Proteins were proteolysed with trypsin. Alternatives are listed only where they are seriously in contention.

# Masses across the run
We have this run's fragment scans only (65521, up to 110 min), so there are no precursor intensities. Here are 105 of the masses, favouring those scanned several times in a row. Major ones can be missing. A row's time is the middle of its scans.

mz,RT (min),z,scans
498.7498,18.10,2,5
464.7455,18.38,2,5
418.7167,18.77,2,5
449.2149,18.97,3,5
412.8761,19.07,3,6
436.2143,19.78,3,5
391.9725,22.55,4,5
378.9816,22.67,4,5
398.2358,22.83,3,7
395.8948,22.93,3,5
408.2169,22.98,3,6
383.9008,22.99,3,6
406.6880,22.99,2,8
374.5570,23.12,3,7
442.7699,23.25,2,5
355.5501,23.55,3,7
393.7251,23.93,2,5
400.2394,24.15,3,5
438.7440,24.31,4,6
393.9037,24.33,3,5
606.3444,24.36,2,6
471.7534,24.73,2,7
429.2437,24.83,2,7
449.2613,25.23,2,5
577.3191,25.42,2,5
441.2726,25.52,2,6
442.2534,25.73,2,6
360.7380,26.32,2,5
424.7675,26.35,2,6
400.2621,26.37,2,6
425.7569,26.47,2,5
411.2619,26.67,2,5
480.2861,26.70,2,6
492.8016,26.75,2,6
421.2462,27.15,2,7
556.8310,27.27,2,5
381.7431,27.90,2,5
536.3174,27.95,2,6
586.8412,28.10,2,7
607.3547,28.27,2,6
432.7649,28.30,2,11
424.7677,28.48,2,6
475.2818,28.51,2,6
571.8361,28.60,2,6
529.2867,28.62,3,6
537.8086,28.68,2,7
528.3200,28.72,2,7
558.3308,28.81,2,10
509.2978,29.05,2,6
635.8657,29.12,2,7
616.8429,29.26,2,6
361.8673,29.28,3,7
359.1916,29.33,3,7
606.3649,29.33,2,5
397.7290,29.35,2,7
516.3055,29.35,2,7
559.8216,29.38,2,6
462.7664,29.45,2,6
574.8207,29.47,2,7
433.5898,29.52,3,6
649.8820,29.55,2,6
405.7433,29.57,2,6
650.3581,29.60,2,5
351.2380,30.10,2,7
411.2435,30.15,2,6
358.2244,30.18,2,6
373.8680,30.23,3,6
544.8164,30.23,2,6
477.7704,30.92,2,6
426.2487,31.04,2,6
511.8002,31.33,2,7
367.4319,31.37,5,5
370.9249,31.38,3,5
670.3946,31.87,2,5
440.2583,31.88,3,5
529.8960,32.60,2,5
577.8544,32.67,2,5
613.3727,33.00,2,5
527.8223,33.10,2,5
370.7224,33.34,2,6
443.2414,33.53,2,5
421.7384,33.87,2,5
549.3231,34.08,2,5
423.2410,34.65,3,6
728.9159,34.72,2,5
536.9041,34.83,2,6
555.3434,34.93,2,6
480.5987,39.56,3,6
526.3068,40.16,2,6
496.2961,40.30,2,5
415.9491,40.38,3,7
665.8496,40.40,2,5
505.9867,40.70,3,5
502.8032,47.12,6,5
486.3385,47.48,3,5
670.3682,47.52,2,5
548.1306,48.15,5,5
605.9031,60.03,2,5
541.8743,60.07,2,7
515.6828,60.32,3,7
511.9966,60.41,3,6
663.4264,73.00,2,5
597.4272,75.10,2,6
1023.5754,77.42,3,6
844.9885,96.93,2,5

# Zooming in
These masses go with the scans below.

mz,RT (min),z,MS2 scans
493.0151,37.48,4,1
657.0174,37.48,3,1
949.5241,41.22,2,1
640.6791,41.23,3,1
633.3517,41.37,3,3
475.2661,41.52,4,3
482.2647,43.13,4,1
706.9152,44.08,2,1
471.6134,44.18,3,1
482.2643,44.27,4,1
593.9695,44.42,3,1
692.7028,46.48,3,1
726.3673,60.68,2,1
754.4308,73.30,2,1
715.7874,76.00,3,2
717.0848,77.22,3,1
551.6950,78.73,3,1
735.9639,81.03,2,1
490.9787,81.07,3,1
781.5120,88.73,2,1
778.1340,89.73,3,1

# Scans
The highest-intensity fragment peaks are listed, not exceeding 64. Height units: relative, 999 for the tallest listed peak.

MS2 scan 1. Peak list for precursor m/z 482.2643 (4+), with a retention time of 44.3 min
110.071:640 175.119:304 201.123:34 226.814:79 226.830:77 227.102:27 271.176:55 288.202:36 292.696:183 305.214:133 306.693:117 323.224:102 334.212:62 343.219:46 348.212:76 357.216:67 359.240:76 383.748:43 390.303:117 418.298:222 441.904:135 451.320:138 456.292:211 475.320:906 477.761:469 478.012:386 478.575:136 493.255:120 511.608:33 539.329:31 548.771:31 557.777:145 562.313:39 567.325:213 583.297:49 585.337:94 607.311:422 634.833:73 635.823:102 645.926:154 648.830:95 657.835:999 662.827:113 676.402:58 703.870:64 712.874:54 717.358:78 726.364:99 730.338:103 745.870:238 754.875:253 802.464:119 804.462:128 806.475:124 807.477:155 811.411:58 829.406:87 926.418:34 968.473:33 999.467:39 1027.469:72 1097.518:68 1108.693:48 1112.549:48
Leading candidate: (+304.21)-IGHTVEREDT(+27.99)PAIR
Estimated confidence: probable, 90%
Other candidates: nothing close
Fragment assignments:
110.071 640 imm H
175.119 304 y_1
201.123 34 internal-TV
226.814 79 n/a
226.830 77 n/a
227.102 27 internal-T(+27.99)P
271.176 55 y_2-NH3
288.202 36 y_2
292.696 183 n/a
305.214 133 whole tag
306.693 117 b_3²⁺
323.224 102 n/a
334.212 62 n/a
343.219 46 n/a
348.212 76 b_4-H2O²⁺
357.216 67 b_4²⁺
359.240 76 y_3
383.748 43 n/a
390.303 117 a_1
418.298 222 b_1
441.904 135 n/a
451.320 138 n/a
456.292 211 y_4
475.320 906 b_2
477.761 469 precursor-H2O⁴⁺
478.012 386 precursor-NH3⁴⁺
478.575 136 n/a
493.255 120 y_8²⁺
511.608 33 n/a
539.329 31 n/a
548.771 31 y_9-H2O²⁺
557.777 145 y_9²⁺
562.313 39 n/a
567.325 213 y_5-H2O
583.297 49 n/a
585.337 94 y_5
607.311 422 y_10²⁺
634.833 73 n/a
635.823 102 n/a
645.926 154 n/a
648.830 95 y_11-H2O²⁺
657.835 999 y_11²⁺
662.827 113 n/a
676.402 58 n/a
703.870 64 n/a
712.874 54 n/a
717.358 78 y_12-H2O²⁺
726.364 99 y_12²⁺
730.338 103 n/a
745.870 238 y_13-H2O²⁺
754.875 253 y_13²⁺
802.464 119 n/a
804.462 128 n/a
806.475 124 n/a
807.477 155 n/a
811.411 58 b_12-NH3²⁺
829.406 87 y_7
926.418 34 n/a
968.473 33 y_8-NH3
999.467 39 n/a
1027.469 72 n/a
1097.518 68 y_9-NH3
1108.693 48 n/a
1112.549 48 n/a

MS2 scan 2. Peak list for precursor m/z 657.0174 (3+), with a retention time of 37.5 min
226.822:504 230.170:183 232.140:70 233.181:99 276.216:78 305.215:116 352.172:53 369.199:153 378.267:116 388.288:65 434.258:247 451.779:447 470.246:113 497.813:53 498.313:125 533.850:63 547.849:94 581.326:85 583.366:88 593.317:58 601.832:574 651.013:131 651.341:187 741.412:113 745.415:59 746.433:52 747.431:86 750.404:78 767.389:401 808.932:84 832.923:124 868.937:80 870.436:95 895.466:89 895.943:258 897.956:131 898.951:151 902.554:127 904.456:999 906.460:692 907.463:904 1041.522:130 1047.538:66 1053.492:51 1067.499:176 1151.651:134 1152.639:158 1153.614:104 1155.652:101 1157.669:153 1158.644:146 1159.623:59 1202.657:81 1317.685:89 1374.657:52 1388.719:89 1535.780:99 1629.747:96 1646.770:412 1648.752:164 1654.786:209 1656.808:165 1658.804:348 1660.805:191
Leading candidate: (+304.21)-EFADNADK(+304.21)THGR
Estimated confidence: confident, 99%
Other candidates: nothing close
Fragment assignments:
226.822 504 n/a
230.170 183 n/a
232.140 70 y_2
233.181 99 n/a
276.216 78 n/a
305.215 116 whole tag
352.172 53 y_3-NH3
369.199 153 y_3
378.267 116 n/a
388.288 65 n/a
434.258 247 b_1
451.779 447 y_5²⁺
470.246 113 y_4
497.813 53 n/a
498.313 125 n/a
533.850 63 n/a
547.849 94 n/a
581.326 85 b_2
583.366 88 n/a
593.317 58 y_8-NH3²⁺
601.832 574 y_8²⁺
651.013 131 precursor-H2O³⁺
651.341 187 precursor-NH3³⁺
741.412 113 n/a
745.415 59 n/a
746.433 52 n/a
747.431 86 n/a
750.404 78 b_8²⁺
767.389 401 b_4
808.932 84 n/a
832.923 124 n/a
868.937 80 n/a
870.436 95 n/a
895.466 89 n/a
895.943 258 n/a
897.956 131 n/a
898.951 151 n/a
902.554 127 y_5
904.456 999 n/a
906.460 692 n/a
907.463 904 n/a
1041.522 130 n/a
1047.538 66 n/a
1053.492 51 n/a
1067.499 176 b_7
1151.651 134 n/a
1152.639 158 n/a
1153.614 104 n/a
1155.652 101 n/a
1157.669 153 n/a
1158.644 146 n/a
1159.623 59 n/a
1202.657 81 y_8
1317.685 89 y_9
1374.657 52 n/a
1388.719 89 y_10
1535.780 99 y_11
1629.747 96 n/a
1646.770 412 n/a
1648.752 164 n/a
1654.786 209 n/a
1656.808 165 n/a
1658.804 348 n/a
1660.805 191 n/a

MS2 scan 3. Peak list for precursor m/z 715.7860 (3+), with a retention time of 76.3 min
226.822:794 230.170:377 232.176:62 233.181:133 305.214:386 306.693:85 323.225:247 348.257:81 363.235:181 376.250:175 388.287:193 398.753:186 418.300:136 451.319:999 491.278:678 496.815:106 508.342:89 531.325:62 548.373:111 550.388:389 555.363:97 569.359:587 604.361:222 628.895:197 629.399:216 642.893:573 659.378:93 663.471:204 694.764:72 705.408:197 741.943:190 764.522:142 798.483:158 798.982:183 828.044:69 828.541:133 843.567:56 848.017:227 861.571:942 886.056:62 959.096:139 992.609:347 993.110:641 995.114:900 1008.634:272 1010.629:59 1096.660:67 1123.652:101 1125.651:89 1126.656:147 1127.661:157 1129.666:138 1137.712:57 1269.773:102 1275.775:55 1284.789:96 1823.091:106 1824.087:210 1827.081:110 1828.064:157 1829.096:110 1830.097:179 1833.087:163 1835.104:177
Leading candidate: (+304.21)-ADITK(+304.21)FPTLVK(+304.21)
Estimated confidence: confident, 99%
Other candidates: nothing close
Fragment assignments:
226.822 794 n/a
230.170 377 n/a
232.176 62 n/a
233.181 133 n/a
305.214 386 whole tag
306.693 85 n/a
323.225 247 n/a
348.257 81 a_1
363.235 181 n/a
376.250 175 b_1
388.287 193 n/a
398.753 186 n/a
418.300 136 n/a
451.319 999 y_1
491.278 678 b_2
496.815 106 n/a
508.342 89 n/a
531.325 62 n/a
548.373 111 n/a
550.388 389 y_2
555.363 97 n/a
569.359 587 b_5²⁺
604.361 222 b_3
628.895 197 n/a
629.399 216 n/a
642.893 573 b_6²⁺
659.378 93 n/a
663.471 204 y_3
694.764 72 n/a
705.408 197 b_4
741.943 190 b_8²⁺
764.522 142 y_4
798.483 158 b_9²⁺
798.982 183 b_9²⁺ 13C
828.044 69 y_9²⁺
828.541 133 y_9²⁺ 13C
843.567 56 y_5-H2O
848.017 227 b_10²⁺
861.571 942 y_5
886.056 62 n/a
959.096 139 n/a
992.609 347 n/a
993.110 641 n/a
995.114 900 n/a
1008.634 272 y_6
1010.629 59 n/a
1096.660 67 n/a
1123.652 101 n/a
1125.651 89 n/a
1126.656 147 n/a
1127.661 157 n/a
1129.666 138 n/a
1137.712 57 b_5
1269.773 102 n/a
1275.775 55 n/a
1284.789 96 b_6
1823.091 106 n/a
1824.087 210 n/a
1827.081 110 n/a
1828.064 157 n/a
1829.096 110 n/a
1830.097 179 n/a
1833.087 163 n/a
1835.104 177 n/a

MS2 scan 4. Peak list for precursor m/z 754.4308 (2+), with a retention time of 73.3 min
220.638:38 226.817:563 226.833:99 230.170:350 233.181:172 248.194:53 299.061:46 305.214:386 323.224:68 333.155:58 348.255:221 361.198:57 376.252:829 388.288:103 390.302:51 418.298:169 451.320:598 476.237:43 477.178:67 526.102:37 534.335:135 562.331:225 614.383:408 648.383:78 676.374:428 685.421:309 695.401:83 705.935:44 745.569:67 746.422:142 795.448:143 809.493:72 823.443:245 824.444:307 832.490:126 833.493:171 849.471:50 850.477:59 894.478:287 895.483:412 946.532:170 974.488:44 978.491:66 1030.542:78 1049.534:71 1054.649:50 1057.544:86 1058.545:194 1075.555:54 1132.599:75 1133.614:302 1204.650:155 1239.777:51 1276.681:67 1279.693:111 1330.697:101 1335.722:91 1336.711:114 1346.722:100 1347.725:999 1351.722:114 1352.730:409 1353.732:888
Leading candidate: (+304.21)-AWNFAYK(+304.21)
Estimated confidence: confident, 99%
Other candidates: nothing close
Fragment assignments:
220.638 38 n/a
226.817 563 n/a
226.833 99 n/a
230.170 350 n/a
233.181 172 n/a
248.194 53 n/a
299.061 46 n/a
305.214 386 whole tag
323.224 68 n/a
333.155 58 internal-NFA
348.255 221 a_1
361.198 57 n/a
376.252 829 b_1
388.288 103 n/a
390.302 51 n/a
418.298 169 n/a
451.320 598 y_1
476.237 43 n/a
477.178 67 n/a
526.102 37 n/a
534.335 135 a_2
562.331 225 b_2
614.383 408 y_2
648.383 78 a_3
676.374 428 b_3
685.421 309 y_3
695.401 83 n/a
705.935 44 n/a
745.569 67 n/a
746.422 142 n/a
795.448 143 a_4
809.493 72 n/a
823.443 245 b_4
824.444 307 n/a
832.490 126 y_4
833.493 171 n/a
849.471 50 n/a
850.477 59 n/a
894.478 287 b_5
895.483 412 n/a
946.532 170 y_5
974.488 44 n/a
978.491 66 n/a
1030.542 78 n/a
1049.534 71 n/a
1054.649 50 n/a
1057.544 86 b_6
1058.545 194 n/a
1075.555 54 n/a
1132.599 75 n/a
1133.614 302 n/a
1204.650 155 n/a
1239.777 51 n/a
1276.681 67 n/a
1279.693 111 n/a
1330.697 101 n/a
1335.722 91 n/a
1336.711 114 n/a
1346.722 100 n/a
1347.725 999 n/a
1351.722 114 n/a
1352.730 409 n/a
1353.732 888 n/a

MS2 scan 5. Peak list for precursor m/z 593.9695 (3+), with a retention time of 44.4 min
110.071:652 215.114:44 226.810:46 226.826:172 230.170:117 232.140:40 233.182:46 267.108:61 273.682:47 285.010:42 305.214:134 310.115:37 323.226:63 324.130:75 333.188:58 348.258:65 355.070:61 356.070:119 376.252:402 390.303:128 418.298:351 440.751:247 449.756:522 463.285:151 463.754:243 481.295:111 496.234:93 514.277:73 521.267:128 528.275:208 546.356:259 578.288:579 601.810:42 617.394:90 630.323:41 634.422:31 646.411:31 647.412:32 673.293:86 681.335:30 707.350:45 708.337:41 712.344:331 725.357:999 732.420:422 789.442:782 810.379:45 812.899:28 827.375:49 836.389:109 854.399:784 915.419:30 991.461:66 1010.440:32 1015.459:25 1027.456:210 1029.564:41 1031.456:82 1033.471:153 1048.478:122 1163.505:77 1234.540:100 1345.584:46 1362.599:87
Leading candidate: (+304.21)-IQADGHEFGSTTGR
Estimated confidence: confident, 99%
Other candidates: nothing close
Fragment assignments:
110.071 652 imm H
215.114 44 y_2-NH3
226.810 46 n/a
226.826 172 n/a
230.170 117 n/a
232.140 40 y_2
233.182 46 n/a
267.108 61 internal-HE
273.682 47 n/a
285.010 42 n/a
305.214 134 whole tag
310.115 37 internal-DGH
323.226 63 n/a
324.130 75 internal-GHE
333.188 58 y_3
348.258 65 n/a
355.070 61 n/a
356.070 119 n/a
376.252 402 n/a
390.303 128 a_1
418.298 351 b_1
440.751 247 n/a
449.756 522 n/a
463.285 151 n/a
463.754 243 b_6²⁺
481.295 111 n/a
496.234 93 y_9²⁺
514.277 73 n/a
521.267 128 y_5
528.275 208 b_7²⁺
546.356 259 b_2
578.288 579 y_6
601.810 42 b_8²⁺
617.394 90 b_3
630.323 41 b_9²⁺
634.422 31 n/a
646.411 31 n/a
647.412 32 n/a
673.293 86 y_13-NH3²⁺
681.335 30 n/a
707.350 45 y_7-H2O
708.337 41 y_7-NH3
712.344 331 n/a
725.357 999 y_7
732.420 422 b_4
789.442 782 b_5
810.379 45 n/a
812.899 28 n/a
827.375 49 n/a
836.389 109 y_8-H2O
854.399 784 y_8
915.419 30 n/a
991.461 66 y_9
1010.440 32 n/a
1015.459 25 n/a
1027.456 210 n/a
1029.564 41 n/a
1031.456 82 y_10-NH3
1033.471 153 n/a
1048.478 122 y_10
1163.505 77 y_11
1234.540 100 y_12
1345.584 46 y_13-NH3
1362.599 87 y_13

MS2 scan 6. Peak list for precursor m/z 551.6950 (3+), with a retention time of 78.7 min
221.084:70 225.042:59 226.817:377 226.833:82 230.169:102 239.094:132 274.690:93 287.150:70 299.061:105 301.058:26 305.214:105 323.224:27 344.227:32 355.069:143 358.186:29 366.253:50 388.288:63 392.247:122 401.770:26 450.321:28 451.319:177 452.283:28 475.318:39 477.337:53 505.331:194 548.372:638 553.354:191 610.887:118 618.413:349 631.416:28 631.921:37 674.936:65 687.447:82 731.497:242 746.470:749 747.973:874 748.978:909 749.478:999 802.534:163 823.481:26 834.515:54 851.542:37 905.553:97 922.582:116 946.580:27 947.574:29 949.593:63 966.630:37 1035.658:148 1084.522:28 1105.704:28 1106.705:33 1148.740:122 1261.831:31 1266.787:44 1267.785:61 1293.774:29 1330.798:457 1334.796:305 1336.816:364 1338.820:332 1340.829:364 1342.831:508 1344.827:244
Leading candidate: (+304.21)-SILLAFRPK(+304.21)
Estimated confidence: confident, 99%
Other candidates: nothing close
Fragment assignments:
221.084 70 n/a
225.042 59 n/a
226.817 377 n/a
226.833 82 n/a
230.169 102 n/a
239.094 132 n/a
274.690 93 y_2²⁺
287.150 70 n/a
299.061 105 n/a
301.058 26 n/a
305.214 105 whole tag
323.224 27 n/a
344.227 32 y_3-NH3²⁺
355.069 143 n/a
358.186 29 n/a
366.253 50 n/a
388.288 63 n/a
392.247 122 b_1
401.770 26 n/a
450.321 28 n/a
451.319 177 y_1
452.283 28 n/a
475.318 39 n/a
477.337 53 a_2
505.331 194 b_2
548.372 638 y_2
553.354 191 b_7²⁺
610.887 118 n/a
618.413 349 b_3
631.416 28 y_8²⁺
631.921 37 y_8²⁺ 13C
674.936 65 n/a
687.447 82 y_3-NH3
731.497 242 b_4
746.470 749 n/a
747.973 874 n/a
748.978 909 n/a
749.478 999 n/a
802.534 163 b_5
823.481 26 n/a
834.515 54 y_4-NH3
851.542 37 y_4
905.553 97 y_5-NH3
922.582 116 y_5
946.580 27 n/a
947.574 29 n/a
949.593 63 b_6
966.630 37 n/a
1035.658 148 y_6
1084.522 28 n/a
1105.704 28 b_7
1106.705 33 b_7 13C
1148.740 122 y_7
1261.831 31 y_8
1266.787 44 n/a
1267.785 61 n/a
1293.774 29 n/a
1330.798 457 n/a
1334.796 305 n/a
1336.816 364 n/a
1338.820 332 n/a
1340.829 364 n/a
1342.831 508 n/a
1344.827 244 n/a

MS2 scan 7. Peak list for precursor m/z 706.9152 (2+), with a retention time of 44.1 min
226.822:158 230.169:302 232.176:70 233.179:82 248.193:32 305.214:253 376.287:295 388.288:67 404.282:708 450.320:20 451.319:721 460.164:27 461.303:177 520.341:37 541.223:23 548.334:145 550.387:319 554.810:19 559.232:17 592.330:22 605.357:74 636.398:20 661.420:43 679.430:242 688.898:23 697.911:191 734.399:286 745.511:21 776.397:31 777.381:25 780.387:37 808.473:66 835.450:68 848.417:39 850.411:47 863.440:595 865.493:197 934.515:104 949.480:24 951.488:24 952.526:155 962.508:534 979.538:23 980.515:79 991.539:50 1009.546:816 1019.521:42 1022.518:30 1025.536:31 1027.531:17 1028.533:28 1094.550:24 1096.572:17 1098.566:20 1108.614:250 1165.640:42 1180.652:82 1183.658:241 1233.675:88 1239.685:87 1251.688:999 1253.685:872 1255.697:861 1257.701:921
Leading candidate: (+304.21)-VGSGEEVK(+304.21)
Estimated confidence: confident, 99%
Other candidates: nothing close
Fragment assignments:
226.822 158 n/a
230.169 302 n/a
232.176 70 n/a
233.179 82 n/a
248.193 32 n/a
305.214 253 whole tag
376.287 295 a_1
388.288 67 n/a
404.282 708 b_1
450.320 20 n/a
451.319 721 y_1
460.164 27 n/a
461.303 177 b_2
520.341 37 a_3
541.223 23 n/a
548.334 145 b_3
550.387 319 y_2
554.810 19 n/a
559.232 17 n/a
592.330 22 n/a
605.357 74 b_4
636.398 20 n/a
661.420 43 y_3-H2O
679.430 242 y_3
688.898 23 n/a
697.911 191 precursor-H2O²⁺
734.399 286 b_5
745.511 21 n/a
776.397 31 n/a
777.381 25 n/a
780.387 37 n/a
808.473 66 y_4
835.450 68 a_6
848.417 39 n/a
850.411 47 n/a
863.440 595 b_6
865.493 197 y_5
934.515 104 y_6-H2O
949.480 24 n/a
951.488 24 n/a
952.526 155 y_6
962.508 534 b_7
979.538 23 n/a
980.515 79 n/a
991.539 50 y_7-H2O
1009.546 816 y_7
1019.521 42 n/a
1022.518 30 n/a
1025.536 31 n/a
1027.531 17 n/a
1028.533 28 n/a
1094.550 24 n/a
1096.572 17 n/a
1098.566 20 n/a
1108.614 250 n/a
1165.640 42 n/a
1180.652 82 n/a
1183.658 241 n/a
1233.675 88 n/a
1239.685 87 n/a
1251.688 999 n/a
1253.685 872 n/a
1255.697 861 n/a
1257.701 921 n/a

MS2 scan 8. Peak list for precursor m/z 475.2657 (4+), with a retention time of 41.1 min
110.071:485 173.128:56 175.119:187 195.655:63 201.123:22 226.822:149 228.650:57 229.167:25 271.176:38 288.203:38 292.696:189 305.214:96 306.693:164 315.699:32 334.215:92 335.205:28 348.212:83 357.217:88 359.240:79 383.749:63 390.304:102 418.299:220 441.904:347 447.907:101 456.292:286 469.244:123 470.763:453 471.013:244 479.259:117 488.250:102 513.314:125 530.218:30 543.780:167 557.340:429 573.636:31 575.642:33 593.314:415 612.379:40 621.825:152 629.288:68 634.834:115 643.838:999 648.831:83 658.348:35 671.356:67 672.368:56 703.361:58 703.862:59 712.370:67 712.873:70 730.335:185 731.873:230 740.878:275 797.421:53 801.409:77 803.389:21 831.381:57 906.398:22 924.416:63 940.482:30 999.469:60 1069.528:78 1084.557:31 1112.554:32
Compared with scan 1, this peptide measures about 27.99 Da lighter. Recurring here: that scan's b_1, b_3²⁺, b_4²⁺, y_1, y_2, y_3 and y_4. Shifted by that mass, divided by the ion's charge: that scan's y_5 to 557.34, y_7 to 801.41, y_8²⁺ to 479.26, y_9²⁺ to 543.78, y_10²⁺ to 593.31.
Leading candidate: (+304.21)-IGHTVEREDTPAIR
Estimated confidence: confident, 99%
Other candidates: nothing close
Fragment assignments:
110.071 485 imm H
173.128 56 internal-TV-CO
175.119 187 y_1
195.655 63 n/a
201.123 22 internal-TV
226.822 149 n/a
228.650 57 y_4²⁺
229.167 25 n/a
271.176 38 y_2-NH3
288.203 38 y_2
292.696 189 n/a
305.214 96 whole tag
306.693 164 b_3²⁺
315.699 32 n/a
334.215 92 n/a
335.205 28 n/a
348.212 83 b_4-H2O²⁺
357.217 88 b_4²⁺
359.240 79 y_3
383.749 63 n/a
390.304 102 a_1
418.299 220 b_1
441.904 347 n/a
447.907 101 b_9³⁺
456.292 286 y_4
469.244 123 n/a
470.763 453 precursor-H2O⁴⁺
471.013 244 precursor-NH3⁴⁺
479.259 117 y_8²⁺
488.250 102 n/a
513.314 125 n/a
530.218 30 internal-ERED
543.780 167 y_9²⁺
557.340 429 y_5
573.636 31 n/a
575.642 33 n/a
593.314 415 y_10²⁺
612.379 40 b_3
621.825 152 n/a
629.288 68 n/a
634.834 115 y_11-H2O²⁺
643.838 999 y_11²⁺
648.831 83 n/a
658.348 35 n/a
671.356 67 b_9²⁺
672.368 56 y_6
703.361 58 y_12-H2O²⁺
703.862 59 y_12-H2O²⁺ 13C
712.370 67 y_12²⁺
712.873 70 b_10-H2O²⁺
730.335 185 n/a
731.873 230 y_13-H2O²⁺
740.878 275 y_13²⁺
797.421 53 n/a
801.409 77 y_7
803.389 21 n/a
831.381 57 n/a
906.398 22 n/a
924.416 63 n/a
940.482 30 y_8-NH3
999.469 60 n/a
1069.528 78 y_9-NH3
1084.557 31 n/a
1112.554 32 n/a

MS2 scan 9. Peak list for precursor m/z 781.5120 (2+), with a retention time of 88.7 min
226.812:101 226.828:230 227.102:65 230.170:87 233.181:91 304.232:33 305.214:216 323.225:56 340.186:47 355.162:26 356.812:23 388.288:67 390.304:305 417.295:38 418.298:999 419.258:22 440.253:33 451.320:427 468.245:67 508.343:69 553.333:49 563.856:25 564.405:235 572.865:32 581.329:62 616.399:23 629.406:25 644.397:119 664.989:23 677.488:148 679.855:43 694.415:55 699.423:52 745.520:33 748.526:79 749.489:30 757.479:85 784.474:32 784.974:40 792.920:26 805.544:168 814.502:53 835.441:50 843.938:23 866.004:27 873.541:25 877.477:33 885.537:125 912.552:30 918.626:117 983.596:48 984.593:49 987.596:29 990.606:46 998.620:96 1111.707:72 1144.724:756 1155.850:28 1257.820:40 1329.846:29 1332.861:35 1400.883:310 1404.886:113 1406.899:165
Leading candidate: (+304.21)-LPELGALLK(+304.21)
Estimated confidence: confident, 99%
Other candidates: nothing close
Fragment assignments:
226.812 101 n/a
226.828 230 n/a
227.102 65 internal-PE
230.170 87 n/a
233.181 91 n/a
304.232 33 n/a
305.214 216 whole tag
323.225 56 n/a
340.186 47 internal-PEL
355.162 26 n/a
356.812 23 n/a
388.288 67 n/a
390.304 305 a_1
417.295 38 n/a
418.298 999 b_1
419.258 22 n/a
440.253 33 n/a
451.320 427 y_1
468.245 67 internal-PELGA
508.343 69 n/a
553.333 49 n/a
563.856 25 y_8-H2O²⁺
564.405 235 y_2
572.865 32 y_8²⁺
581.329 62 internal-PELGAL
616.399 23 a_3
629.406 25 n/a
644.397 119 b_3
664.989 23 n/a
677.488 148 y_3
679.855 43 n/a
694.415 55 n/a
699.423 52 n/a
745.520 33 n/a
748.526 79 y_4
749.489 30 n/a
757.479 85 b_4
784.474 32 n/a
784.974 40 n/a
792.920 26 n/a
805.544 168 y_5
814.502 53 b_5
835.441 50 n/a
843.938 23 n/a
866.004 27 n/a
873.541 25 n/a
877.477 33 n/a
885.537 125 b_6
912.552 30 n/a
918.626 117 y_6
983.596 48 n/a
984.593 49 n/a
987.596 29 n/a
990.606 46 n/a
998.620 96 b_7
1111.707 72 b_8
1144.724 756 y_8
1155.850 28 n/a
1257.820 40 n/a
1329.846 29 n/a
1332.861 35 n/a
1400.883 310 n/a
1404.886 113 n/a
1406.899 165 n/a

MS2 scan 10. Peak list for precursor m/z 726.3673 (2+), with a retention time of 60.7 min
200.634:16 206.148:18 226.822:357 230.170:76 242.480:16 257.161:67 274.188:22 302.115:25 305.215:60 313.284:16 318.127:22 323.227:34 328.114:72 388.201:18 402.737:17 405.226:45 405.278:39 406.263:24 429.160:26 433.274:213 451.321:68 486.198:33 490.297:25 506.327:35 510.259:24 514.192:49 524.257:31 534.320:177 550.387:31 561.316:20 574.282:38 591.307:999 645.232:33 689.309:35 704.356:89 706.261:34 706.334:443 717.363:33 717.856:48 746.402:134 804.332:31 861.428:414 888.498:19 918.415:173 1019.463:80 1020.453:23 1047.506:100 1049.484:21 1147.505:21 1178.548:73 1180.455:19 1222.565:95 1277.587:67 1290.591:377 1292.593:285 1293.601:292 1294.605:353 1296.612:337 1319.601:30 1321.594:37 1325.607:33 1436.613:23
Leading candidate: (+304.21)-QTPDDWMVR
Estimated confidence: confident, 99%
Other candidates: nothing close
Fragment assignments:
200.634 16 n/a
206.148 18 n/a
226.822 357 n/a
230.170 76 n/a
242.480 16 n/a
257.161 67 y_2-NH3
274.188 22 y_2
302.115 25 internal-DW
305.215 60 whole tag
313.284 16 n/a
318.127 22 internal-WM
323.227 34 n/a
328.114 72 internal-PDD
388.201 18 y_3-NH3
402.737 17 n/a
405.226 45 y_3
405.278 39 a_1
406.263 24 n/a
429.160 26 internal-TPDD
433.274 213 b_1
451.321 68 n/a
486.198 33 n/a
490.297 25 n/a
506.327 35 a_2
510.259 24 n/a
514.192 49 internal-PDDW
524.257 31 n/a
534.320 177 b_2
550.387 31 n/a
561.316 20 n/a
574.282 38 y_4-NH3
591.307 999 y_4
645.232 33 internal-PDDWM
689.309 35 y_5-NH3
704.356 89 n/a
706.261 34 n/a
706.334 443 y_5
717.363 33 precursor-H2O²⁺
717.856 48 precursor-NH3²⁺
746.402 134 b_4
804.332 31 y_6-NH3
861.428 414 b_5
888.498 19 n/a
918.415 173 y_7
1019.463 80 y_8
1020.453 23 n/a
1047.506 100 b_6
1049.484 21 n/a
1147.505 21 n/a
1178.548 73 b_7
1180.455 19 n/a
1222.565 95 n/a
1277.587 67 n/a
1290.591 377 n/a
1292.593 285 n/a
1293.601 292 n/a
1294.605 353 n/a
1296.612 337 n/a
1319.601 30 n/a
1321.594 37 n/a
1325.607 33 n/a
1436.613 23 n/a

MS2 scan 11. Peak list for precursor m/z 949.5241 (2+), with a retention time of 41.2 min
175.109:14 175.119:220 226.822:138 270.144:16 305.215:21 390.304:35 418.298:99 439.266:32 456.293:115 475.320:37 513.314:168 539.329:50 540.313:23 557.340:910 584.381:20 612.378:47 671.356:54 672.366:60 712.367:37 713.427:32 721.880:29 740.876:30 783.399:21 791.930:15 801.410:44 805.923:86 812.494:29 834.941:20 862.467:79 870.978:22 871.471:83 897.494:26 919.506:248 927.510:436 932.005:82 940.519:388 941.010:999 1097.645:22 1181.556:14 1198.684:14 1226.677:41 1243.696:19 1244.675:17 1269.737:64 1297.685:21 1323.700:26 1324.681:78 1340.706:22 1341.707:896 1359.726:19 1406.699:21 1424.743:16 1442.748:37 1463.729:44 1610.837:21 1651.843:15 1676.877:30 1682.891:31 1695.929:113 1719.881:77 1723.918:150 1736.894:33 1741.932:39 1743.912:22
The same neutral mass as scan 8, at another charge and at about the same time. Shared peaks include scan 8's b_9²⁺, y_1, y_4, y_5, y_6, y_7, y_12²⁺ and y_13²⁺.
Leading candidate: (+304.21)-IGHTVEREDTPAIR
Estimated confidence: confident, 99%
Other candidates: nothing close
Fragment assignments:
175.109 14 n/a
175.119 220 y_1
226.822 138 n/a
270.144 16 internal-TPA
305.215 21 whole tag
390.304 35 a_1
418.298 99 b_1
439.266 32 y_4-NH3
456.293 115 y_4
475.320 37 b_2
513.314 168 n/a
539.329 50 y_5-H2O
540.313 23 y_5-NH3
557.340 910 y_5
584.381 20 a_3
612.378 47 b_3
671.356 54 b_9²⁺
672.366 60 y_6
712.367 37 y_12²⁺
713.427 32 b_4
721.880 29 b_10²⁺
740.876 30 y_13²⁺
783.399 21 y_7-H2O
791.930 15 n/a
801.410 44 y_7
805.923 86 b_12²⁺
812.494 29 b_5
834.941 20 n/a
862.467 79 b_13²⁺
870.978 22 n/a
871.471 83 n/a
897.494 26 n/a
919.506 248 n/a
927.510 436 n/a
932.005 82 n/a
940.519 388 precursor-H2O²⁺
941.010 999 precursor-NH3²⁺
1097.645 22 b_7
1181.556 14 n/a
1198.684 14 a_8
1226.677 41 b_8
1243.696 19 n/a
1244.675 17 n/a
1269.737 64 n/a
1297.685 21 n/a
1323.700 26 b_9-H2O
1324.681 78 b_9-NH3
1340.706 22 n/a
1341.707 896 b_9
1359.726 19 n/a
1406.699 21 y_12-NH3
1424.743 16 b_10-H2O
1442.748 37 b_10
1463.729 44 y_13-NH3
1610.837 21 b_12
1651.843 15 n/a
1676.877 30 n/a
1682.891 31 n/a
1695.929 113 a_13
1719.881 77 n/a
1723.918 150 b_13
1736.894 33 n/a
1741.932 39 n/a
1743.912 22 n/a

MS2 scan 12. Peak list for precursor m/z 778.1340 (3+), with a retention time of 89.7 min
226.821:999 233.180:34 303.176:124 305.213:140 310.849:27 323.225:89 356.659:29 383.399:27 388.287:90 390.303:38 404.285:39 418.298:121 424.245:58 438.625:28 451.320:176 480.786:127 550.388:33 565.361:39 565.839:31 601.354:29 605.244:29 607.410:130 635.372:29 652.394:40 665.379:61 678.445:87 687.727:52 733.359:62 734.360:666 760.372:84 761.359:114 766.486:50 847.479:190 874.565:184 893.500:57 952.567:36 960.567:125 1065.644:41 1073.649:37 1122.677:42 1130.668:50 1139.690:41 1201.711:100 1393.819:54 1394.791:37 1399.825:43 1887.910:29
Leading candidate: (+304.21)-VGTDGILLGAWAPVAGVK(+304.21)
Estimated confidence: confident, 99%
Other candidates: nothing close
Fragment assignments:
226.821 999 n/a
233.180 34 n/a
303.176 124 n/a
305.213 140 whole tag
310.849 27 n/a
323.225 89 n/a
356.659 29 n/a
383.399 27 n/a
388.287 90 n/a
390.303 38 n/a
404.285 39 b_1
418.298 121 n/a
424.245 58 n/a
438.625 28 n/a
451.320 176 y_1
480.786 127 n/a
550.388 33 y_2
565.361 39 n/a
565.839 31 n/a
601.354 29 n/a
605.244 29 n/a
607.410 130 y_3
635.372 29 n/a
652.394 40 n/a
665.379 61 n/a
678.445 87 y_4
687.727 52 n/a
733.359 62 n/a
734.360 666 n/a
760.372 84 n/a
761.359 114 n/a
766.486 50 n/a
847.479 190 b_6
874.565 184 y_6
893.500 57 n/a
952.567 36 n/a
960.567 125 b_7
1065.644 41 n/a
1073.649 37 b_8
1122.677 42 n/a
1130.668 50 b_9
1139.690 41 n/a
1201.711 100 b_10
1393.819 54 n/a
1394.791 37 n/a
1399.825 43 n/a
1887.910 29 n/a

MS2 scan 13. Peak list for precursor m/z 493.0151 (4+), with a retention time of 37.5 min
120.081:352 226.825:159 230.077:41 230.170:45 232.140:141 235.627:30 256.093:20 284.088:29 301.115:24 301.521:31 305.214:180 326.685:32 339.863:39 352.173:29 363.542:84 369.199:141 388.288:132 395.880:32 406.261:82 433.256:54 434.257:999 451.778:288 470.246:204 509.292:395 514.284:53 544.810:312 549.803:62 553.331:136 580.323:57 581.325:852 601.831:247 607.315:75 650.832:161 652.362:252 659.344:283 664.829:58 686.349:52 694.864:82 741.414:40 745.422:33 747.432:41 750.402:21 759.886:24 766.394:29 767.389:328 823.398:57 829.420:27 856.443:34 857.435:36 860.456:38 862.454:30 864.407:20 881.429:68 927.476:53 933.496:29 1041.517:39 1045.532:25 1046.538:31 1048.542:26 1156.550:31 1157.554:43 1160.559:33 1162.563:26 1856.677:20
The same neutral mass as scan 2, at another charge and at about the same time. Recurring here: that scan's b_2, b_4, b_8²⁺, y_2, y_3, y_4, y_5²⁺ and y_8²⁺.
Leading candidate: (+304.21)-EFADNADK(+304.21)THGR
Estimated confidence: confident, 99%
Other candidates: nothing close
Fragment assignments:
120.081 352 imm F
226.825 159 n/a
230.077 41 internal-DN
230.170 45 n/a
232.140 141 y_2
235.627 30 y_4²⁺
256.093 20 n/a
284.088 29 n/a
301.115 24 internal-ADN
301.521 31 y_5³⁺
305.214 180 whole tag
326.685 32 n/a
339.863 39 y_6³⁺
352.173 29 y_3-NH3
363.542 84 y_7³⁺
369.199 141 y_3
388.288 132 n/a
395.880 32 n/a
406.261 82 a_1
433.256 54 n/a
434.257 999 b_1
451.778 288 y_5²⁺
470.246 204 y_4
509.292 395 y_6²⁺
514.284 53 n/a
544.810 312 y_7²⁺
549.803 62 n/a
553.331 136 a_2
580.323 57 n/a
581.325 852 b_2
601.831 247 y_8²⁺
607.315 75 n/a
650.832 161 y_9-NH3²⁺
652.362 252 b_3
659.344 283 y_9²⁺
664.829 58 n/a
686.349 52 y_10-NH3²⁺
694.864 82 y_10²⁺
741.414 40 n/a
745.422 33 n/a
747.432 41 n/a
750.402 21 b_8²⁺
759.886 24 y_11-NH3²⁺
766.394 29 n/a
767.389 328 b_4
823.398 57 n/a
829.420 27 n/a
856.443 34 n/a
857.435 36 n/a
860.456 38 b_10-H2O²⁺
862.454 30 n/a
864.407 20 b_5-NH3
881.429 68 b_5
927.476 53 n/a
933.496 29 n/a
1041.517 39 n/a
1045.532 25 n/a
1046.538 31 n/a
1048.542 26 n/a
1156.550 31 n/a
1157.554 43 n/a
1160.559 33 n/a
1162.563 26 n/a
1856.677 20 n/a

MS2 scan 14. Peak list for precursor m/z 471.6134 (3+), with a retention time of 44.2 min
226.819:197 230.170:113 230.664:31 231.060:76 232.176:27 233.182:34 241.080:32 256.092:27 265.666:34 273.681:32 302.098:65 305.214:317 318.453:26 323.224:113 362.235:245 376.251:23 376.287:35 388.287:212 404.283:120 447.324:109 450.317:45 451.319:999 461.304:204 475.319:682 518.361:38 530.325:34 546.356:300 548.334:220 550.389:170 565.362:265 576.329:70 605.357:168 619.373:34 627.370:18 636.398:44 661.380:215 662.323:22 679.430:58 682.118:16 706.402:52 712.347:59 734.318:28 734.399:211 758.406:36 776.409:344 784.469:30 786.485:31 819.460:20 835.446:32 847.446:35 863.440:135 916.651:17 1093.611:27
Same neutral mass as scan 7, at another charge and at about the same time. Recurring here: that scan's b_2, b_3, b_4, b_5, b_6, y_1, y_2 and y_3.
Leading candidate: (+304.21)-VGSGEEVK(+304.21)
Estimated confidence: confident, 99%
Other candidates: nothing close
Fragment assignments:
226.819 197 n/a
230.170 113 n/a
230.664 31 n/a
231.060 76 n/a
232.176 27 n/a
233.182 34 n/a
241.080 32 n/a
256.092 27 n/a
265.666 34 n/a
273.681 32 n/a
302.098 65 n/a
305.214 317 whole tag
318.453 26 n/a
323.224 113 n/a
362.235 245 n/a
376.251 23 n/a
376.287 35 a_1
388.287 212 n/a
404.283 120 b_1
447.324 109 n/a
450.317 45 n/a
451.319 999 y_1
461.304 204 b_2
475.319 682 n/a
518.361 38 n/a
530.325 34 b_3-H2O
546.356 300 n/a
548.334 220 b_3
550.389 170 y_2
565.362 265 n/a
576.329 70 n/a
605.357 168 b_4
619.373 34 n/a
627.370 18 n/a
636.398 44 n/a
661.380 215 n/a
662.323 22 n/a
679.430 58 y_3
682.118 16 n/a
706.402 52 a_5
712.347 59 n/a
734.318 28 n/a
734.399 211 b_5
758.406 36 n/a
776.409 344 n/a
784.469 30 n/a
786.485 31 n/a
819.460 20 n/a
835.446 32 a_6
847.446 35 n/a
863.440 135 b_6
916.651 17 n/a
1093.611 27 n/a

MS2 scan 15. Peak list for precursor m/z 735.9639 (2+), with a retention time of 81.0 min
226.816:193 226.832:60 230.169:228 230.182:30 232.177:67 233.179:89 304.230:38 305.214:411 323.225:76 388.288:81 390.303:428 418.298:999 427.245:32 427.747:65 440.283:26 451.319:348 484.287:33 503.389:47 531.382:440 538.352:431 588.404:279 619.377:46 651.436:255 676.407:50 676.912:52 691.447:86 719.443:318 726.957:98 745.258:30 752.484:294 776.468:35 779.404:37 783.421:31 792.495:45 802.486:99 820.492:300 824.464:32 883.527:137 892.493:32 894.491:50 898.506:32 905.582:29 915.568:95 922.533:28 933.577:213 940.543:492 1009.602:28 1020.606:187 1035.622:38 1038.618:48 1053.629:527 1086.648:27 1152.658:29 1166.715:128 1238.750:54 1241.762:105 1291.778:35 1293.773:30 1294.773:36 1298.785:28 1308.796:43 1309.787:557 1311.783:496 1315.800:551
Leading candidate: (+304.21)-ILGMTLSK(+304.21)
Estimated confidence: confident, 99%
Other candidates: nothing close
Fragment assignments:
226.816 193 n/a
226.832 60 n/a
230.169 228 n/a
230.182 30 n/a
232.177 67 n/a
233.179 89 n/a
304.230 38 n/a
305.214 411 whole tag
323.225 76 n/a
388.288 81 n/a
390.303 428 a_1
418.298 999 b_1
427.245 32 n/a
427.747 65 n/a
440.283 26 n/a
451.319 348 y_1
484.287 33 n/a
503.389 47 a_2
531.382 440 b_2
538.352 431 y_2
588.404 279 b_3
619.377 46 n/a
651.436 255 y_3
676.407 50 n/a
676.912 52 n/a
691.447 86 a_4
719.443 318 b_4
726.957 98 precursor-H2O²⁺
745.258 30 n/a
752.484 294 y_4
776.468 35 n/a
779.404 37 n/a
783.421 31 n/a
792.495 45 a_5
802.486 99 b_5-H2O
820.492 300 b_5
824.464 32 n/a
883.527 137 y_5
892.493 32 n/a
894.491 50 n/a
898.506 32 n/a
905.582 29 a_6
915.568 95 b_6-H2O
922.533 28 y_6-H2O
933.577 213 b_6
940.543 492 y_6
1009.602 28 n/a
1020.606 187 b_7
1035.622 38 y_7-H2O
1038.618 48 n/a
1053.629 527 y_7
1086.648 27 n/a
1152.658 29 n/a
1166.715 128 n/a
1238.750 54 n/a
1241.762 105 n/a
1291.778 35 n/a
1293.773 30 n/a
1294.773 36 n/a
1298.785 28 n/a
1308.796 43 n/a
1309.787 557 n/a
1311.783 496 n/a
1315.800 551 n/a

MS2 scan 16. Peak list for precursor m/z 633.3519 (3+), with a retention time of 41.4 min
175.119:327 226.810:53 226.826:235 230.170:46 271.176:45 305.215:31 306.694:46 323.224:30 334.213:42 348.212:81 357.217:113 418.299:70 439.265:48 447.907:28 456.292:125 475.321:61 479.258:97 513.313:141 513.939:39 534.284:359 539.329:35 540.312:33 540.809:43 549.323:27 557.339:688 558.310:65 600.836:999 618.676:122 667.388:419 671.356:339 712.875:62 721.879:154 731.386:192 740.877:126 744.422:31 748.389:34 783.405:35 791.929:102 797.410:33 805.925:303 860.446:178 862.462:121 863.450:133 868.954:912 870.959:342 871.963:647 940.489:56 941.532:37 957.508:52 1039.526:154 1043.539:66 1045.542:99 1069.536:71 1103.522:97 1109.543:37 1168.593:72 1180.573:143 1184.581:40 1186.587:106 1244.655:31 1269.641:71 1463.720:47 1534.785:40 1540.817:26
Same neutral mass as scan 8, in a different charge state and at about the same time. Shared peaks include that scan's b_3²⁺, b_4²⁺, b_9²⁺, y_1, y_4, y_5, y_8²⁺ and y_13²⁺.
Leading candidate: (+304.21)-IGHTVEREDTPAIR
Estimated confidence: confident, 99%
Other candidates: nothing close
Fragment assignments:
175.119 327 y_1
226.810 53 n/a
226.826 235 n/a
230.170 46 n/a
271.176 45 y_2-NH3
305.215 31 whole tag
306.694 46 b_3²⁺
323.224 30 n/a
334.213 42 n/a
348.212 81 b_4-H2O²⁺
357.217 113 b_4²⁺
418.299 70 b_1
439.265 48 y_4-NH3
447.907 28 n/a
456.292 125 y_4
475.321 61 b_2
479.258 97 y_8²⁺
513.313 141 n/a
513.939 39 n/a
534.284 359 n/a
539.329 35 y_5-H2O
540.312 33 y_5-NH3
540.809 43 b_7-NH3²⁺
549.323 27 b_7²⁺
557.339 688 y_5
558.310 65 n/a
600.836 999 n/a
618.676 122 n/a
667.388 419 n/a
671.356 339 b_9²⁺
712.875 62 b_10-H2O²⁺
721.879 154 b_10²⁺
731.386 192 n/a
740.877 126 y_13²⁺
744.422 31 n/a
748.389 34 n/a
783.405 35 y_7-H2O
791.929 102 n/a
797.410 33 b_12-NH3²⁺
805.925 303 b_12²⁺
860.446 178 n/a
862.462 121 b_13²⁺
863.450 133 n/a
868.954 912 n/a
870.959 342 n/a
871.963 647 n/a
940.489 56 y_8-NH3
941.532 37 b_6
957.508 52 y_8
1039.526 154 n/a
1043.539 66 n/a
1045.542 99 n/a
1069.536 71 n/a
1103.522 97 n/a
1109.543 37 n/a
1168.593 72 y_10-NH3
1180.573 143 n/a
1184.581 40 n/a
1186.587 106 n/a
1244.655 31 n/a
1269.641 71 y_11-NH3
1463.720 47 y_13-NH3
1534.785 40 n/a
1540.817 26 n/a

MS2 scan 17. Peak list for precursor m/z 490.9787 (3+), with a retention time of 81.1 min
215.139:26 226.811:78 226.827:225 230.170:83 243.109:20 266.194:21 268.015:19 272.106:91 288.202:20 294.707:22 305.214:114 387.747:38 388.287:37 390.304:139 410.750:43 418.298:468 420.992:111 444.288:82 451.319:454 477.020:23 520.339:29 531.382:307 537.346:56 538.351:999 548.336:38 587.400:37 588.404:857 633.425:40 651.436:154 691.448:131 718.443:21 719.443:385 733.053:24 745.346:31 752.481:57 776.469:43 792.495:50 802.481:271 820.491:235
The same neutral mass as scan 15, in a different charge state and at about the same time. The peaks in common include scan 15's b_2, b_3, b_4, b_5, y_1, y_2, y_3 and y_4.
Leading candidate: (+304.21)-ILGMTLSK(+304.21)
Estimated confidence: confident, 99%
Other candidates: nothing close
Fragment assignments:
215.139 26 internal-TL
226.811 78 n/a
226.827 225 n/a
230.170 83 n/a
243.109 20 n/a
266.194 21 n/a
268.015 19 n/a
272.106 91 n/a
288.202 20 n/a
294.707 22 n/a
305.214 114 whole tag
387.747 38 n/a
388.287 37 n/a
390.304 139 a_1
410.750 43 n/a
418.298 468 b_1
420.992 111 n/a
444.288 82 n/a
451.319 454 y_1
477.020 23 n/a
520.339 29 y_2-H2O
531.382 307 b_2
537.346 56 n/a
538.351 999 y_2
548.336 38 n/a
587.400 37 n/a
588.404 857 b_3
633.425 40 y_3-H2O
651.436 154 y_3
691.448 131 a_4
718.443 21 n/a
719.443 385 b_4
733.053 24 n/a
745.346 31 n/a
752.481 57 y_4
776.469 43 n/a
792.495 50 a_5
802.481 271 b_5-H2O
820.491 235 b_5

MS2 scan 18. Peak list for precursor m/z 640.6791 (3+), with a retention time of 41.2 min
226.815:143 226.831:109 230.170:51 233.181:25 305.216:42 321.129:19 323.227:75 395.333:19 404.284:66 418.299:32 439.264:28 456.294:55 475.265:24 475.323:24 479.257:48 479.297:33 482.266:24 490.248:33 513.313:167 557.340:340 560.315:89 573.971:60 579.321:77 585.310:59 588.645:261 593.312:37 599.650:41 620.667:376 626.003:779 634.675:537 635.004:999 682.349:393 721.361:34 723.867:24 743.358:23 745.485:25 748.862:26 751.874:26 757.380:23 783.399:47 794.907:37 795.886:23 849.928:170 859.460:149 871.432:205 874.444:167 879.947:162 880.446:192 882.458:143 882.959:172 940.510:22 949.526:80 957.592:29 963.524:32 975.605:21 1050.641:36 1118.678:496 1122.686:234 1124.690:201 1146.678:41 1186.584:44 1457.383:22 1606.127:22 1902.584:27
Leading candidate: (+304.21)-IGHTVEREDTPAIR with a sodium ion in place of a proton (+21.982 Da) (unlocalised)
Estimated confidence: possible, 40%
Other candidates: nothing close
Fragment assignments:
226.815 143 n/a
226.831 109 n/a
230.170 51 n/a
233.181 25 n/a
305.216 42 whole tag
321.129 19 n/a
323.227 75 n/a
395.333 19 n/a
404.284 66 n/a
418.299 32 b_1
439.264 28 y_4-NH3
456.294 55 y_4
475.265 24 n/a
475.323 24 b_2
479.257 48 y_8²⁺
479.297 33 n/a
482.266 24 b_6²⁺
490.248 33 n/a
513.313 167 n/a
557.340 340 y_5
560.315 89 b_7²⁺
573.971 60 n/a
579.321 77 n/a
585.310 59 n/a
588.645 261 n/a
593.312 37 n/a
599.650 41 n/a
620.667 376 n/a
626.003 779 n/a
634.675 537 precursor-H2O³⁺
635.004 999 precursor-NH3³⁺
682.349 393 b_9²⁺
721.361 34 n/a
723.867 24 b_10-H2O²⁺
743.358 23 y_13-NH3²⁺
745.485 25 n/a
748.862 26 n/a
751.874 26 y_13²⁺
757.380 23 n/a
783.399 47 y_7-H2O
794.907 37 n/a
795.886 23 n/a
849.928 170 n/a
859.460 149 n/a
871.432 205 n/a
874.444 167 n/a
879.947 162 n/a
880.446 192 n/a
882.458 143 n/a
882.959 172 n/a
940.510 22 n/a
949.526 80 n/a
957.592 29 n/a
963.524 32 b_6
975.605 21 n/a
1050.641 36 n/a
1118.678 496 n/a
1122.686 234 n/a
1124.690 201 n/a
1146.678 41 n/a
1186.584 44 n/a
1457.383 22 n/a
1606.127 22 n/a
1902.584 27 n/a

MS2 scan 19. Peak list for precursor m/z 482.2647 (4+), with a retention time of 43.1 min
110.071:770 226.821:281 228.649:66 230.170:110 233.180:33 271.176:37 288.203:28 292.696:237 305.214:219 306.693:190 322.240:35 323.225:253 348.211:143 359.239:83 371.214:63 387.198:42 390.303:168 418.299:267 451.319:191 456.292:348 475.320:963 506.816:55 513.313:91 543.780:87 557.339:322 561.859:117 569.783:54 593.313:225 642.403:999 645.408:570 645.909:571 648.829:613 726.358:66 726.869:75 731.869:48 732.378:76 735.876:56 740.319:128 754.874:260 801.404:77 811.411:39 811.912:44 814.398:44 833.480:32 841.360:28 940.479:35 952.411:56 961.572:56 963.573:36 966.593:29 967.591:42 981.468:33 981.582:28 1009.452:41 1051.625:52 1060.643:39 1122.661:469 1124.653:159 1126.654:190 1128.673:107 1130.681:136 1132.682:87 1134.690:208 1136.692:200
The same precursor as scan 1. A modification may sit on another residue here, which would move the fragments between the two sites. Recurring here: scan 1's b_1, b_2, b_3²⁺, y_2, y_3, y_4, y_12²⁺ and y_13²⁺.
Leading candidate: (+304.21)-IGHT(+27.99)VEREDTPAIR
Estimated confidence: probable, 90%
Other candidates: nothing close
Fragment assignments:
110.071 770 imm H
226.821 281 n/a
228.649 66 y_4²⁺
230.170 110 n/a
233.180 33 n/a
271.176 37 y_2-NH3
288.203 28 y_2
292.696 237 n/a
305.214 219 whole tag
306.693 190 b_3²⁺
322.240 35 n/a
323.225 253 n/a
348.211 143 n/a
359.239 83 y_3
371.214 63 b_4²⁺
387.198 42 n/a
390.303 168 a_1
418.299 267 b_1
451.319 191 n/a
456.292 348 y_4
475.320 963 b_2
506.816 55 n/a
513.313 91 n/a
543.780 87 y_9²⁺
557.339 322 y_5
561.859 117 n/a
569.783 54 n/a
593.313 225 y_10²⁺
642.403 999 n/a
645.408 570 n/a
645.909 571 n/a
648.829 613 y_11-H2O²⁺
726.358 66 y_12²⁺
726.869 75 b_10-H2O²⁺
731.869 48 n/a
732.378 76 n/a
735.876 56 b_10²⁺
740.319 128 n/a
754.874 260 y_13²⁺
801.404 77 y_7
811.411 39 b_12-NH3²⁺
811.912 44 b_12-NH3²⁺ 13C
814.398 44 n/a
833.480 32 n/a
841.360 28 n/a
940.479 35 y_8-NH3
952.411 56 n/a
961.572 56 n/a
963.573 36 n/a
966.593 29 n/a
967.591 42 n/a
981.468 33 n/a
981.582 28 n/a
1009.452 41 n/a
1051.625 52 n/a
1060.643 39 n/a
1122.661 469 n/a
1124.653 159 n/a
1126.654 190 n/a
1128.673 107 n/a
1130.681 136 n/a
1132.682 87 n/a
1134.690 208 n/a
1136.692 200 n/a

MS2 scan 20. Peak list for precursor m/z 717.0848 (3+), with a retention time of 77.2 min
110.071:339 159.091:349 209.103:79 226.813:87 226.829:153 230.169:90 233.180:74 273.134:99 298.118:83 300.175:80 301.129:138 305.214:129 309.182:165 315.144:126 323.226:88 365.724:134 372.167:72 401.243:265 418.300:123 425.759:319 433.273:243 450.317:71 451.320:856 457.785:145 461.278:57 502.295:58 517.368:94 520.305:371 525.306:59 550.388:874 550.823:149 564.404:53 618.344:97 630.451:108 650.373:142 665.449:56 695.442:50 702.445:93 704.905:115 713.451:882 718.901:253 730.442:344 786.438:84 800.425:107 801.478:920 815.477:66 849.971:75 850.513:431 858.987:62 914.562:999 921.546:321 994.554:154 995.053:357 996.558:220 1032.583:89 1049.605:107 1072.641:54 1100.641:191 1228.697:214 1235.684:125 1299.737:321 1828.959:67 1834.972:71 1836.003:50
Leading candidate: (+304.21)-QSPLALWQAHYVK(+304.21)
Estimated confidence: confident, 99%
Other candidates: nothing close
Fragment assignments:
110.071 339 imm H
159.091 349 imm W
209.103 79 internal-AH
226.813 87 n/a
226.829 153 n/a
230.169 90 n/a
233.180 74 n/a
273.134 99 internal-HY-CO
298.118 83 n/a
300.175 80 n/a
301.129 138 internal-HY
305.214 129 whole tag
309.182 165 n/a
315.144 126 internal-WQ
323.226 88 n/a
365.724 134 n/a
372.167 72 internal-AHY
401.243 265 n/a
418.300 123 n/a
425.759 319 y_4²⁺
433.273 243 b_1
450.317 71 n/a
451.320 856 y_1
457.785 145 n/a
461.278 57 y_5²⁺
502.295 58 b_2-H2O
517.368 94 n/a
520.305 371 b_2
525.306 59 y_6²⁺
550.388 874 y_2
550.823 149 n/a
564.404 53 n/a
618.344 97 y_7²⁺
630.451 108 n/a
650.373 142 n/a
665.449 56 n/a
695.442 50 y_3-H2O
702.445 93 a_4
704.905 115 n/a
713.451 882 y_3
718.901 253 b_10²⁺
730.442 344 b_4
786.438 84 n/a
800.425 107 n/a
801.478 920 b_5
815.477 66 y_11²⁺
849.971 75 b_12²⁺
850.513 431 y_4
858.987 62 y_12²⁺
914.562 999 b_6
921.546 321 y_5
994.554 154 n/a
995.053 357 n/a
996.558 220 n/a
1032.583 89 y_6-NH3
1049.605 107 y_6
1072.641 54 a_7
1100.641 191 b_7
1228.697 214 b_8
1235.684 125 y_7
1299.737 321 b_9
1828.959 67 n/a
1834.972 71 n/a
1836.003 50 n/a

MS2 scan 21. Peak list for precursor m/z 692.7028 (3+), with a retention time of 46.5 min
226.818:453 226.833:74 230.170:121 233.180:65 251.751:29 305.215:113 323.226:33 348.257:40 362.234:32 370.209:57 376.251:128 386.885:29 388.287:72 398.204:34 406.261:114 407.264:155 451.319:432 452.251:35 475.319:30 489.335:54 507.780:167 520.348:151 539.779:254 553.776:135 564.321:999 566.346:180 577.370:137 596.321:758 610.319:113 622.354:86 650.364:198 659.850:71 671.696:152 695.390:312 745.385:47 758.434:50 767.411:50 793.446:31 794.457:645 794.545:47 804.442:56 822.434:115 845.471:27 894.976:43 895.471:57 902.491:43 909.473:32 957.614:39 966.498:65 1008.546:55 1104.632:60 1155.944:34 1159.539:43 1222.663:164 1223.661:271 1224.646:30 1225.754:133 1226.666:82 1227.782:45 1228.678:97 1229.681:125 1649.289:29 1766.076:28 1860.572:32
Leading candidate: (+304.21)-M(+15.99)AVAESGMGIIEDK(+304.21) with an M+1 precursor
Estimated confidence: likely, 70%
Other candidates: nothing close
Fragment assignments:
226.818 453 n/a
226.833 74 n/a
230.170 121 n/a
233.180 65 n/a
251.751 29 n/a
305.215 113 whole tag
323.226 33 n/a
348.257 40 n/a
362.234 32 n/a
370.209 57 n/a
376.251 128 n/a
386.885 29 n/a
388.287 72 n/a
398.204 34 n/a
406.261 114 n/a
407.264 155 n/a
451.319 432 y_1
452.251 35 b_1
475.319 30 n/a
489.335 54 n/a
507.780 167 n/a
520.348 151 n/a
539.779 254 n/a
553.776 135 n/a
564.321 999 n/a
566.346 180 y_2
577.370 137 n/a
596.321 758 n/a
610.319 113 n/a
622.354 86 b_3
650.364 198 n/a
659.850 71 n/a
671.696 152 n/a
695.390 312 y_3
745.385 47 n/a
758.434 50 b_5-CH4SO
767.411 50 n/a
793.446 31 n/a
794.457 645 n/a
794.545 47 n/a
804.442 56 n/a
822.434 115 b_5
845.471 27 b_6-CH4SO
894.976 43 n/a
895.471 57 n/a
902.491 43 b_7-CH4SO
909.473 32 b_6
957.614 39 n/a
966.498 65 b_7
1008.546 55 n/a
1104.632 60 n/a
1155.944 34 n/a
1159.539 43 n/a
1222.663 164 n/a
1223.661 271 n/a
1224.646 30 n/a
1225.754 133 n/a
1226.666 82 n/a
1227.782 45 n/a
1228.678 97 n/a
1229.681 125 n/a
1649.289 29 n/a
1766.076 28 n/a
1860.572 32 n/a

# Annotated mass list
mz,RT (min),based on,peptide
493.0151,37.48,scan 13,(+304.21)-EFADNADK(+304.21)THGR
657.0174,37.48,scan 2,(+304.21)-EFADNADK(+304.21)THGR
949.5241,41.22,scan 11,(+304.21)-IGHTVEREDTPAIR
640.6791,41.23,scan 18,(+304.21)-IGHTVEREDTPAIR + a sodium ion in place of a proton (+21.982 Da) (site open) (only a guess)
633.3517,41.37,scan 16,(+304.21)-IGHTVEREDTPAIR
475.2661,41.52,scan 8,(+304.21)-IGHTVEREDTPAIR
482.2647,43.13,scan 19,(+304.21)-IGHT(+27.99)VEREDTPAIR
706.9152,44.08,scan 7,(+304.21)-VGSGEEVK(+304.21)
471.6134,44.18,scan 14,(+304.21)-VGSGEEVK(+304.21)
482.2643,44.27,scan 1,(+304.21)-IGHTVEREDT(+27.99)PAIR
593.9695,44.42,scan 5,(+304.21)-IQADGHEFGSTTGR
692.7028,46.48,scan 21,(+304.21)-M(+15.99)AVAESGMGIIEDK(+304.21) with an M+1 precursor (uncertain)
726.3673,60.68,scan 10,(+304.21)-QTPDDWMVR
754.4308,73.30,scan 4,(+304.21)-AWNFAYK(+304.21)
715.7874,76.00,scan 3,(+304.21)-ADITK(+304.21)FPTLVK(+304.21)
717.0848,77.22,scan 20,(+304.21)-QSPLALWQAHYVK(+304.21)
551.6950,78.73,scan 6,(+304.21)-SILLAFRPK(+304.21)
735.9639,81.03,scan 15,(+304.21)-ILGMTLSK(+304.21)
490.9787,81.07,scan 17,(+304.21)-ILGMTLSK(+304.21)
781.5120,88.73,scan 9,(+304.21)-LPELGALLK(+304.21)
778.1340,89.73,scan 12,(+304.21)-VGTDGILLGAWAPVAGVK(+304.21)